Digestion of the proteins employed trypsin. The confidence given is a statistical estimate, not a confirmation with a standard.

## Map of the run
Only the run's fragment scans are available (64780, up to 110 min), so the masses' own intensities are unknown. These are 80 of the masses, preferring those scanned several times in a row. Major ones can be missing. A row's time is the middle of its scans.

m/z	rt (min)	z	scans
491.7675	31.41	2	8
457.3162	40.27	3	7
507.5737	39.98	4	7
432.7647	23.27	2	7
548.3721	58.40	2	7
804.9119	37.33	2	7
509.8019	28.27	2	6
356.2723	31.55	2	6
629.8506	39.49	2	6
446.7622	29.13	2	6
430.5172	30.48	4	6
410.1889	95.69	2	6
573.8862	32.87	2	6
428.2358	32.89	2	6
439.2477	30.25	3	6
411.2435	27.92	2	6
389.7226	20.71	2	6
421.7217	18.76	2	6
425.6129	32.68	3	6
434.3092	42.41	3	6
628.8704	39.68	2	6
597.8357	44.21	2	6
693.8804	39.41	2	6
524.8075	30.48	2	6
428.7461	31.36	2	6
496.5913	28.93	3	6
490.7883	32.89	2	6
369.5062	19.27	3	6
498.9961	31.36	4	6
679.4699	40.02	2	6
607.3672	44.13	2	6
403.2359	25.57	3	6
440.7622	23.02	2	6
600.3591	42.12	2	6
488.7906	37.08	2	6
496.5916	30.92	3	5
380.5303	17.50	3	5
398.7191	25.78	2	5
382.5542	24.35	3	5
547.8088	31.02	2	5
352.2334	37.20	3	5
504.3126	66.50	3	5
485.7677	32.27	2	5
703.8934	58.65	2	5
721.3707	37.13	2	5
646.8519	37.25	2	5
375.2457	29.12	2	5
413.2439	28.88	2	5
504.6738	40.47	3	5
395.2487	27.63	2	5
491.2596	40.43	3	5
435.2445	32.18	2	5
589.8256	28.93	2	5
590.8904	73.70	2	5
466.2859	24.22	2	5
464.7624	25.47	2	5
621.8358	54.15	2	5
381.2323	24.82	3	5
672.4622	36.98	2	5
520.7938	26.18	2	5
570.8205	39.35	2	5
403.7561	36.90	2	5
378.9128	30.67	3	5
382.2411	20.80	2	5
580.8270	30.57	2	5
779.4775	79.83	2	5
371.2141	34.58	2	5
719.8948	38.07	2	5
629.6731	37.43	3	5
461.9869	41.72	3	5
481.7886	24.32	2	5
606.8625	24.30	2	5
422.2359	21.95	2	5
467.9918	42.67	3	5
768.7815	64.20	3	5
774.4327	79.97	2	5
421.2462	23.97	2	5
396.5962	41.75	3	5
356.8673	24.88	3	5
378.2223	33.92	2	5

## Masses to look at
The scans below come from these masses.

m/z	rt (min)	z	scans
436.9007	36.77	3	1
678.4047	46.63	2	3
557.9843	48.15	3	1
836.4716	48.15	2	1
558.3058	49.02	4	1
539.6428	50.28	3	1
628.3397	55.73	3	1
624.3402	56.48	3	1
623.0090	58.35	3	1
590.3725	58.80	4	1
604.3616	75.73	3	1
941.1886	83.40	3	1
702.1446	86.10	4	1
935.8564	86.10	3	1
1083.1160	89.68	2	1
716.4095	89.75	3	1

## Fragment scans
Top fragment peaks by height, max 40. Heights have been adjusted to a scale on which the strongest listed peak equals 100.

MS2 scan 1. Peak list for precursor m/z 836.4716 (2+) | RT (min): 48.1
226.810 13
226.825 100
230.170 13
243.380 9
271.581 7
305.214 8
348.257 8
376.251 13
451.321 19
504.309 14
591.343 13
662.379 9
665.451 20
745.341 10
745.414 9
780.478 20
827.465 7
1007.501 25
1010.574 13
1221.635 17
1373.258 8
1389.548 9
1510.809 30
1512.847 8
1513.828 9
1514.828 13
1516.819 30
What each peak is: 451.321 -> y1 +K(tmtpro), 665.451 -> y3 +TL, 780.478 -> y4 +D, 1010.574 -> y6 +TE, 376.251 -> b1 +(tmtpro)-A, 504.309 -> b3 +GA, 591.343 -> b4 +S, 662.379 -> b5 +A, 1007.501 -> b8 +TED, 1221.635 -> b10 +TL, 745.414 -> b6-H2O, 348.257 -> a1, 827.465 -> p-H2O^2, 305.214 -> whole tag
Peptide call: (tmtpro)-AGASATEDTLK(tmtpro)
Posterior probability: 99%

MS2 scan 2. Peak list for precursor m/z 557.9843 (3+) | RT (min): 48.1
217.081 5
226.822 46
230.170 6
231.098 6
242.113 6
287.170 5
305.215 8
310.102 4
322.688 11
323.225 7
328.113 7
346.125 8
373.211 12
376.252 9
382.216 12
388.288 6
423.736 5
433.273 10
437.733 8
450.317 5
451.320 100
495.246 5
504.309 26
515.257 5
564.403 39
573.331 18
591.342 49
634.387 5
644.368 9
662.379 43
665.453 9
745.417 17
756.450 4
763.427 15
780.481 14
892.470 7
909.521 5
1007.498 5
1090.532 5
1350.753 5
Same neutral mass as scan 1, at another charge and at about the same time. The peaks in common include that scan's b1, b3, b4, b5, b8, y1, y3 and y4.
What each peak is: 451.320 -> y1 +K(tmtpro), 564.403 -> y2 +L, 665.453 -> y3 +T, 780.481 -> y4 +D, 909.521 -> y5 +E, 376.252 -> b1 +(tmtpro)-A, 433.273 -> b2 +G, 504.309 -> b3 +A, 591.342 -> b4 +S, 662.379 -> b5 +A, 763.427 -> b6 +T, 892.470 -> b7 +E, 1007.498 -> b8 +D, 573.331 -> b4-H2O, 644.368 -> b5-H2O, 745.417 -> b6-H2O, 1090.532 -> b9-H2O, 634.387 -> a5, 217.081 -> internal DT, 231.098 -> internal TE, 328.113 -> internal TED-H2O, 346.125 -> internal TED, 305.215 -> whole tag
Peptide call: (tmtpro)-AGASATEDTLK(tmtpro)
Posterior probability: 99%

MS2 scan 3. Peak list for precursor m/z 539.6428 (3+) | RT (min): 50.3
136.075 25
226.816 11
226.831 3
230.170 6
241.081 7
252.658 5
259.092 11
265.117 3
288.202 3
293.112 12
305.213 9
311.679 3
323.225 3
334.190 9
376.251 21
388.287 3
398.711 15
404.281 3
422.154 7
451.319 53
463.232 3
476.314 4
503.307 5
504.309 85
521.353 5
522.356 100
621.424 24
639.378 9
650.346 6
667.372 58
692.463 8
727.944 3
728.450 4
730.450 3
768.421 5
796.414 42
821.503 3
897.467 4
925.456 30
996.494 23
What each peak is: 451.319 -> y1 +K(tmtpro), 522.356 -> y2 +A, 621.424 -> y3 +V, 692.463 -> y4 +A, 821.503 -> y5 +E, 376.251 -> b1 +(tmtpro)-A, 504.309 -> b2 +Q, 667.372 -> b3 +Y, 796.414 -> b4 +E, 925.456 -> b5 +E, 996.494 -> b6 +A, 650.346 -> b3-NH3, 476.314 -> a2, 639.378 -> a3, 768.421 -> a4, 897.467 -> a5, 241.081 -> internal EE-H2O, 259.092 -> internal EE, 265.117 -> internal YE-CO, 293.112 -> internal YE, 422.154 -> internal YEE, 136.075 -> Y immonium, 305.213 -> whole tag
Peptide call: (tmtpro)-AQYEEAVAK(tmtpro)
Posterior probability: 99%

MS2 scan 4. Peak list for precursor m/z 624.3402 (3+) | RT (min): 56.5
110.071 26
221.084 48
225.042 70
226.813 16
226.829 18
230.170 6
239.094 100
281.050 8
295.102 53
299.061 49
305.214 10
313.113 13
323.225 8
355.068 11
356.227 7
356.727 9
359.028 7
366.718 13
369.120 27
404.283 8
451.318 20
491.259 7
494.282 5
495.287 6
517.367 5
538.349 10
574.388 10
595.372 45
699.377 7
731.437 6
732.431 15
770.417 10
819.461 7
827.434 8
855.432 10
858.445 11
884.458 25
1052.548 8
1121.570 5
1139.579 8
What each peak is: 451.318 -> y1 +K(tmtpro), 538.349 -> y2 +S, 595.372 -> y3 +G, 732.431 -> y4 +H, 366.718 -> y4^2, 819.461 -> y5 +S, 494.282 -> y7^2 +PA, 495.287 -> b1 +(tmtpro)-W(kyn), 699.377 -> b3 +GF, 770.417 -> b4 +A, 827.434 -> b5 +G, 884.458 -> b6 +G, 1052.548 -> b8 +PA, 1139.579 -> b9 +S, 1121.570 -> b9-H2O, 110.071 -> H immonium, 305.214 -> whole tag
Peptide call: (tmtpro)-W(kyn)GFAGGPASHGSK(tmtpro)
Posterior probability: 90%

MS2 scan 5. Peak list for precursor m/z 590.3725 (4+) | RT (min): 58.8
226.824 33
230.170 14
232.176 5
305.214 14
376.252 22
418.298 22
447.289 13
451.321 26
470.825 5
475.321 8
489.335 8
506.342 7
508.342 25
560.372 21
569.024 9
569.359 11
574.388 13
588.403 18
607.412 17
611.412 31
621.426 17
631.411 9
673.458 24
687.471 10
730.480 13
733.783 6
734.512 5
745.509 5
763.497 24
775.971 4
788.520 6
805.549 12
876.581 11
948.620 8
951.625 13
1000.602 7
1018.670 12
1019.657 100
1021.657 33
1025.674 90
What each peak is: 451.321 -> y1 +K(tmtpro), 470.825 -> y3^2 +GK(tmtpro), 506.342 -> y4^2 +A, 611.412 -> y6^2 +PL, 376.252 -> b1 +(tmtpro)-A, 489.335 -> b2 +I, 588.403 -> b3 +V, 687.471 -> b4 +V, 788.520 -> b5 +T, 1000.602 -> b7 +PD, 305.214 -> whole tag
Peptide call: (tmtpro)-AIVVTPDHPLAGK(tmtpro)K(tmtpro)
Posterior probability: 98%

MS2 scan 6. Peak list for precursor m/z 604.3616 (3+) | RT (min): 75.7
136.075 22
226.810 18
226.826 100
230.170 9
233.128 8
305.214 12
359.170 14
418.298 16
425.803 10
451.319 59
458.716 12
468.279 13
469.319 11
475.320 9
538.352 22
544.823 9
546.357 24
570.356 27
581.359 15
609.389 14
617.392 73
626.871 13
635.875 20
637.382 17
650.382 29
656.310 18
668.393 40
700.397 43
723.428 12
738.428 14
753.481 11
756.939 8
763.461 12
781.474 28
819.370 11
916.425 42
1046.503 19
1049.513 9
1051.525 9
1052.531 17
What each peak is: 451.319 -> y1 +K(tmtpro), 538.352 -> y2 +S, 609.389 -> y3 +A, 723.428 -> y4 +N, 475.320 -> b2 +(tmtpro)-GL, 546.357 -> b3 +A, 617.392 -> b4 +A, 359.170 -> internal PFN, 305.214 -> whole tag
Peptide call: (tmtpro)-GLAAPFNLNASK(tmtpro)
Posterior probability: 90%
Likely co-fragmented peptide: (tmtpro)-YLSLLPYTDRHQ, charge 3, m/z 604.00; its peaks: 581.359 -> b2, 656.310 -> y5, 668.393 -> b3, 781.474 -> b4, 819.370 -> y6, 916.425 -> y7

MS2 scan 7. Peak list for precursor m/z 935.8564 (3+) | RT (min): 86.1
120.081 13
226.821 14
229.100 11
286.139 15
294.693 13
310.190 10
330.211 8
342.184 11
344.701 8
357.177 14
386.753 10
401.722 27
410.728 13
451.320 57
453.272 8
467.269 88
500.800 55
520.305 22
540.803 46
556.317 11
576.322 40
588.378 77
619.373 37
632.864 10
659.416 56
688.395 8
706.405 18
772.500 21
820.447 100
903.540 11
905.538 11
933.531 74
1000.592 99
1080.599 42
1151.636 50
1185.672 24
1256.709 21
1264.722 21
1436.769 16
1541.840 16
What each peak is: 451.320 -> y1 +K(tmtpro), 588.378 -> y2 +H, 294.693 -> y2^2, 659.416 -> y3 +A, 330.211 -> y3^2, 772.500 -> y4 +L, 386.753 -> y4^2, 903.540 -> y5 +M, 1000.592 -> y6 +P, 500.800 -> y6^2, 1185.672 -> y8 +GQ, 1256.709 -> y9 +A, 1541.840 -> y12 +GDI, 520.305 -> b2 +(tmtpro)-TN, 619.373 -> b3 +V, 706.405 -> b4 +S, 820.447 -> b5 +N, 933.531 -> b6 +I, 1080.599 -> b7 +F, 1151.636 -> b8 +A, 1264.722 -> b9 +I, 1436.769 -> b11 +GD, 556.317 -> y7-NH3^2, 688.395 -> b4-H2O, 905.538 -> a6, 229.100 -> internal PM, 286.139 -> internal IGD, 342.184 -> internal PML, 357.177 -> internal AIGD, 120.081 -> F immonium
Peptide call: (tmtpro)-TNVSNIFAIGDIAGQPMLAHK(tmtpro)
Posterior probability: 99%

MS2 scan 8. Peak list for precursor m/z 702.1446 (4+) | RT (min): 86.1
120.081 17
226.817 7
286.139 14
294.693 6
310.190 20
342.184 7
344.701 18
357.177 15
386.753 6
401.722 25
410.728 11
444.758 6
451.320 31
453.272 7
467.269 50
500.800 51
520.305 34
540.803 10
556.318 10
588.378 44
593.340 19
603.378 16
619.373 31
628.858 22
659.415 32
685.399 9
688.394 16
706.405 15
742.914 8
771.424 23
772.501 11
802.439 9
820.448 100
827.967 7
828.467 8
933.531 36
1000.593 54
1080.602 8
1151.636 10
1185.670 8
The same neutral mass as scan 7, in a different charge state and at about the same time. The peaks in common include that scan's y2, y2^2, y3, y4, y4^2, y6, y6^2 and y8.
What each peak is: 451.320 -> y1 +K(tmtpro), 588.378 -> y2 +H, 294.693 -> y2^2, 659.415 -> y3 +A, 772.501 -> y4 +L, 386.753 -> y4^2, 1000.593 -> y6 +PM, 500.800 -> y6^2, 1185.670 -> y8 +GQ, 593.340 -> y8^2, 628.858 -> y9^2 +A, 685.399 -> y10^2 +I, 742.914 -> y11^2 +D, 771.424 -> y12^2 +G, 827.967 -> y13^2 +I, 520.305 -> b2 +(tmtpro)-TN, 619.373 -> b3 +V, 706.405 -> b4 +S, 820.448 -> b5 +N, 933.531 -> b6 +I, 1080.602 -> b7 +F, 1151.636 -> b8 +A, 556.318 -> y7-NH3^2, 688.394 -> b4-H2O, 802.439 -> b5-H2O, 286.139 -> internal IGD, 342.184 -> internal PML, 357.177 -> internal AIGD, 120.081 -> F immonium, 828.467 -> y13^2 13C
Peptide call: (tmtpro)-TNVSNIFAIGDIAGQPMLAHK(tmtpro)
Posterior probability: 99%

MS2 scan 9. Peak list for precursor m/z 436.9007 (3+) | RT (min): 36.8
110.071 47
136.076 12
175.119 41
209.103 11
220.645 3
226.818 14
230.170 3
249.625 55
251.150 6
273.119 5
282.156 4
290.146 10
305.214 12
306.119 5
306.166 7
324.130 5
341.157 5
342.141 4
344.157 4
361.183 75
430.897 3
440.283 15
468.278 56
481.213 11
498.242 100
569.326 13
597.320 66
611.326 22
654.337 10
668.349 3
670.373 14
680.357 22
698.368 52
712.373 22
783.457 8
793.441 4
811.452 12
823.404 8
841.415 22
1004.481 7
What each peak is: 175.119 -> y1 +R, 290.146 -> y2 +D, 361.183 -> y3 +A, 498.242 -> y4 +H, 249.625 -> y4^2, 611.326 -> y5 +L, 306.166 -> y5^2, 712.373 -> y6 +T, 841.415 -> y7 +E, 468.278 -> b1 +(tmtpro)-Y, 597.320 -> b2 +E, 698.368 -> b3 +T, 811.452 -> b4 +L, 273.119 -> y2-NH3, 344.157 -> y3-NH3, 481.213 -> y4-NH3, 823.404 -> y7-H2O, 680.357 -> b3-H2O, 793.441 -> b4-H2O, 440.283 -> a1, 569.326 -> a2, 670.373 -> a3, 783.457 -> a4, 430.897 -> p-H2O^3, 209.103 -> internal HA, 251.150 -> internal LH, 324.130 -> internal HAD, 110.071 -> H immonium, 136.076 -> Y immonium, 305.214 -> whole tag
Peptide call: (tmtpro)-YETLHADR
Posterior probability: 99%

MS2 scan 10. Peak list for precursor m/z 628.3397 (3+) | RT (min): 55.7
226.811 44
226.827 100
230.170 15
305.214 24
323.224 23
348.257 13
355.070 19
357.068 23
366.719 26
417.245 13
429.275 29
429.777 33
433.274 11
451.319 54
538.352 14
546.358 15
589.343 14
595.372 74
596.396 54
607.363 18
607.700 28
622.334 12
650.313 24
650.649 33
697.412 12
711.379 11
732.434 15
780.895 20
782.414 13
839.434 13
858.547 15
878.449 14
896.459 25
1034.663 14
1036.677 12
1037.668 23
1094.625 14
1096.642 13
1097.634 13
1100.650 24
Against scan 4, this peptide measures about 12.00 Da heavier. The peaks in common include that scan's y1, y2, y3, y4 and y4^2. Moved by the same mass: that scan's b3 to 711.379, b4 to 782.414, b5 to 839.434, b6 to 896.459.
What each peak is: 451.319 -> y1 +K(tmtpro), 538.352 -> y2 +S, 595.372 -> y3 +G, 732.434 -> y4 +H, 366.719 -> y4^2, 711.379 -> b3 +(tmtpro)-W(ox)GF, 782.414 -> b4 +A, 839.434 -> b5 +G, 896.459 -> b6 +G, 878.449 -> b6-H2O, 622.334 -> p-H2O^3, 305.214 -> whole tag
Peptide call: (tmtpro)-W(ox)GFAGGPASHGSK(tmtpro)
Posterior probability: 70%
Alternatives: anything else [30%]

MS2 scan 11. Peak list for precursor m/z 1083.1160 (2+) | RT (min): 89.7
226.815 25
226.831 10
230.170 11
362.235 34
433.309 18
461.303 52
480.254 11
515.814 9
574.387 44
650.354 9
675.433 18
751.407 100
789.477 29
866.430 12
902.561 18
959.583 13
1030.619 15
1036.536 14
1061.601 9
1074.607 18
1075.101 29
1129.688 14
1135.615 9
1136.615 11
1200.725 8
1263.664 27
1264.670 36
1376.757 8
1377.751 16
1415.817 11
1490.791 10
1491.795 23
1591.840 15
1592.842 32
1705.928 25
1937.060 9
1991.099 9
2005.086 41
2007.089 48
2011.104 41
What each peak is: 480.254 -> y4, 650.354 -> y6 +GI, 751.407 -> y7 +T, 866.430 -> y8 +D, 1036.536 -> y10 +AV, 1135.615 -> y11 +V, 1263.664 -> y13 +GA, 1376.757 -> y14 +L, 1490.791 -> y15 +N, 1591.840 -> y16 +T, 362.235 -> b1 +(tmtpro)-G, 461.303 -> b2 +V, 574.387 -> b3 +L, 675.433 -> b4 +T, 789.477 -> b5 +N, 902.561 -> b6 +L, 959.583 -> b7 +G, 1030.619 -> b8 +A, 1129.688 -> b9 +V, 1200.725 -> b10 +A, 1991.099 -> b18, 433.309 -> a2, 1074.607 -> p-NH3^2, 1075.101 -> p-NH3^2 13C, 1136.615 -> y11 13C, 1264.670 -> y13 13C
Peptide call: (tmtpro)-GVLTNLGAVAVDTGIFTGR
Posterior probability: 99%

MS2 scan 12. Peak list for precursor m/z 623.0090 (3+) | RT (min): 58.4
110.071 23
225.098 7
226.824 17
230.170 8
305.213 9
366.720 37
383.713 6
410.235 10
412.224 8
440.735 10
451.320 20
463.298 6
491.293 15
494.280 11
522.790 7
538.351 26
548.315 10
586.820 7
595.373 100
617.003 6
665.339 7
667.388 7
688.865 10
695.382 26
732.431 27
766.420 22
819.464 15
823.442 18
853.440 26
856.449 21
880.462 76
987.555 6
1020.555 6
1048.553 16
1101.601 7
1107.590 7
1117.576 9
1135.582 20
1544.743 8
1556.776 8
Compared with scan 4, this peptide measures about 3.99 Da lighter. Recurring here: that scan's y1, y2, y3, y4, y4^2, y5 and y7^2. Shifted by that mass: that scan's b1 to 491.293, b3 to 695.382, b4 to 766.420, b5 to 823.442, b6 to 880.462.
What each peak is: 451.320 -> y1 +K(tmtpro), 538.351 -> y2 +S, 595.373 -> y3 +G, 732.431 -> y4 +H, 366.720 -> y4^2, 819.464 -> y5 +S, 410.235 -> y5^2, 987.555 -> y7 +PA, 494.280 -> y7^2, 522.790 -> y8^2 +G, 1101.601 -> y9 +G, 586.820 -> y10^2 +A, 688.865 -> y12^2 +GF, 491.293 -> b1 +(tmtpro)-W, 548.315 -> b2 +G, 695.382 -> b3 +F, 766.420 -> b4 +A, 823.442 -> b5 +G, 880.462 -> b6 +G, 1048.553 -> b8 +PA, 1135.582 -> b9 +S, 665.339 -> b11^2 +HG, 1117.576 -> b9-H2O, 463.298 -> a1, 667.388 -> a3, 1020.555 -> a8, 1107.590 -> a9, 617.003 -> p-H2O^3, 225.098 -> internal SH, 110.071 -> H immonium, 305.213 -> whole tag
Peptide call: (tmtpro)-WGFAGGPASHGSK(tmtpro)
Posterior probability: 99%

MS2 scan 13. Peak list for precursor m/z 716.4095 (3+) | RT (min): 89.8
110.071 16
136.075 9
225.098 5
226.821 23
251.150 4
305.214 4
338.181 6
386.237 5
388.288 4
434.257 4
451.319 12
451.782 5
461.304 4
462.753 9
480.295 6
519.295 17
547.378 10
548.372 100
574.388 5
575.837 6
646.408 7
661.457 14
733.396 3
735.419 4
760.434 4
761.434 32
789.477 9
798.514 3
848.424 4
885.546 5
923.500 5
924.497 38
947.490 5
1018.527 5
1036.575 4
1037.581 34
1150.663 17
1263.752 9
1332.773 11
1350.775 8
What each peak is: 733.396 -> y7, 848.424 -> y8 +D, 947.490 -> y9 +V, 1018.527 -> y10 +A, 461.304 -> b2 +(tmtpro)-GV, 574.388 -> b3 +L, 789.477 -> b5 +TN, 305.214 -> whole tag
Peptide call: (tmtpro)-GVLTNLGAVAVDTGIFT(-h2o)GR
Posterior probability: 15%
Alternatives: (tmtpro)-GVLTNLGAVAVDT(-h2o)GIFTGR [15%]; (tmtpro)-GVLTNLGAVAVD(-h2o)TGIFTGR [5%]; anything else [65%]

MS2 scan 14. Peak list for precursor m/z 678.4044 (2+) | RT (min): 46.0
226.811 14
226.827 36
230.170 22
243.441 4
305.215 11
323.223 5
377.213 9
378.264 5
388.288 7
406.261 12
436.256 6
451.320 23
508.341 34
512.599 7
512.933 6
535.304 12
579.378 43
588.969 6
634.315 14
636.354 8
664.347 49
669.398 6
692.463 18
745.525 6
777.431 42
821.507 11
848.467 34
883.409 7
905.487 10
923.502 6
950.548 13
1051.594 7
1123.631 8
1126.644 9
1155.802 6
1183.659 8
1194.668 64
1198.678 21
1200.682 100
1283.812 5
What each peak is: 451.320 -> y1 +K(tmtpro), 508.341 -> y2 +G, 579.378 -> y3 +A, 692.463 -> y4 +I, 821.507 -> y5 +E, 950.548 -> y6 +E, 406.261 -> b1 +(tmtpro)-T, 535.304 -> b2 +E, 664.347 -> b3 +E, 777.431 -> b4 +I, 848.467 -> b5 +A, 905.487 -> b6 +G, 378.264 -> a1, 636.354 -> a3, 669.398 -> p-H2O^2, 305.215 -> whole tag
Peptide call: (tmtpro)-TEEIAGK(tmtpro)
Posterior probability: 99%

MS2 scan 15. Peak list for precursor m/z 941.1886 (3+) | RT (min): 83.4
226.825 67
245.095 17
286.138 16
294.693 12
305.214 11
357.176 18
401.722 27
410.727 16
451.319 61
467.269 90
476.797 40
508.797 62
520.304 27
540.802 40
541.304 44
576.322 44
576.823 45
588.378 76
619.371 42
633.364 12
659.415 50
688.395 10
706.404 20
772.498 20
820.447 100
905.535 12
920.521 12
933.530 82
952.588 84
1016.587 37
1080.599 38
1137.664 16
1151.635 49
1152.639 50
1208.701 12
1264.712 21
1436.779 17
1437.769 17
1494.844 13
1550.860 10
Relative to scan 8, the neutral mass is about 15.99 Da heavier. Shared peaks include that scan's b6, b7, b8, y1, y2, y2^2, y3 and y4. Moved by the same mass, divided by the ion's charge: scan 8's y6 to 1016.587, y6^2 to 508.797.
What each peak is: 451.319 -> y1 +K(tmtpro), 588.378 -> y2 +H, 294.693 -> y2^2, 659.415 -> y3 +A, 772.498 -> y4 +L, 1016.587 -> y6 +PM(ox), 508.797 -> y6^2, 520.304 -> b2 +(tmtpro)-TN, 619.371 -> b3 +V, 706.404 -> b4 +S, 820.447 -> b5 +N, 933.530 -> b6 +I, 1080.599 -> b7 +F, 1151.635 -> b8 +A, 1264.712 -> b9 +I, 1436.779 -> b11 +GD, 952.588 -> y6-CH4SO, 476.797 -> y6-CH4SO^2, 1137.664 -> y8-CH4SO, 1208.701 -> y9-CH4SO, 688.395 -> b4-H2O, 905.535 -> a6, 245.095 -> internal PM(ox), 286.138 -> internal IGD, 357.176 -> internal AIGD, 305.214 -> whole tag, 1152.639 -> b8 13C
Peptide call: (tmtpro)-TNVSNIFAIGDIAGQPM(ox)LAHK(tmtpro)
Posterior probability: 99%

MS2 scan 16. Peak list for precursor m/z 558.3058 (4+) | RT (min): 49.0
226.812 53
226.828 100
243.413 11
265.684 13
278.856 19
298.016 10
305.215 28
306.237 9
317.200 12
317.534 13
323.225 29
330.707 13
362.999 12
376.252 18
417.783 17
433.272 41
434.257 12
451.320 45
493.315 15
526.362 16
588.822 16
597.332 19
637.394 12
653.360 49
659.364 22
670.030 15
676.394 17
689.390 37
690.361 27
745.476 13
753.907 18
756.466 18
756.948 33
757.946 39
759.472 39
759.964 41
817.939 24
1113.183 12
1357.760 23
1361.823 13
What each peak is: 417.783 -> y4^2, 278.856 -> y4^3, 317.200 -> y5^3 +D, 597.332 -> y7^2 +ED, 689.390 -> y9^2 +AI, 753.907 -> y10^2 +E, 817.939 -> y12^2 +GA, 376.252 -> b1 +(tmtpro)-A, 433.272 -> b2 +G, 653.360 -> b4 +YG, 588.822 -> y7-NH3^2, 305.215 -> whole tag, 317.534 -> y5^3 13C
Peptide call: (tmtpro)-AGYGAEAIEDDAK(tmtpro)RR
Posterior probability: 99%

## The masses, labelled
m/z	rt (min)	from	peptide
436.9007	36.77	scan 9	(tmtpro)-YETLHADR
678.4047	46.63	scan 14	(tmtpro)-TEEIAGK(tmtpro)
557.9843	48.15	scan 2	(tmtpro)-AGASATEDTLK(tmtpro)
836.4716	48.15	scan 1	(tmtpro)-AGASATEDTLK(tmtpro)
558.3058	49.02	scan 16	(tmtpro)-AGYGAEAIEDDAK(tmtpro)RR
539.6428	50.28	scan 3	(tmtpro)-AQYEEAVAK(tmtpro)
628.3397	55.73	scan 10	(tmtpro)-W(ox)GFAGGPASHGSK(tmtpro) (uncertain)
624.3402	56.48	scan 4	(tmtpro)-W(kyn)GFAGGPASHGSK(tmtpro)
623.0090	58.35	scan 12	(tmtpro)-WGFAGGPASHGSK(tmtpro)
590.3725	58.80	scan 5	(tmtpro)-AIVVTPDHPLAGK(tmtpro)K(tmtpro)
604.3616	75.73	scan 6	(tmtpro)-GLAAPFNLNASK(tmtpro)
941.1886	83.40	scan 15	(tmtpro)-TNVSNIFAIGDIAGQPM(ox)LAHK(tmtpro)
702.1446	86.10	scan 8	(tmtpro)-TNVSNIFAIGDIAGQPMLAHK(tmtpro)
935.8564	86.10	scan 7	(tmtpro)-TNVSNIFAIGDIAGQPMLAHK(tmtpro)
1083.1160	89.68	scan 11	(tmtpro)-GVLTNLGAVAVDTGIFTGR
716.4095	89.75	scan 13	(tmtpro)-GVLTNLGAVAVDTGIFT(-h2o)GR (only a guess)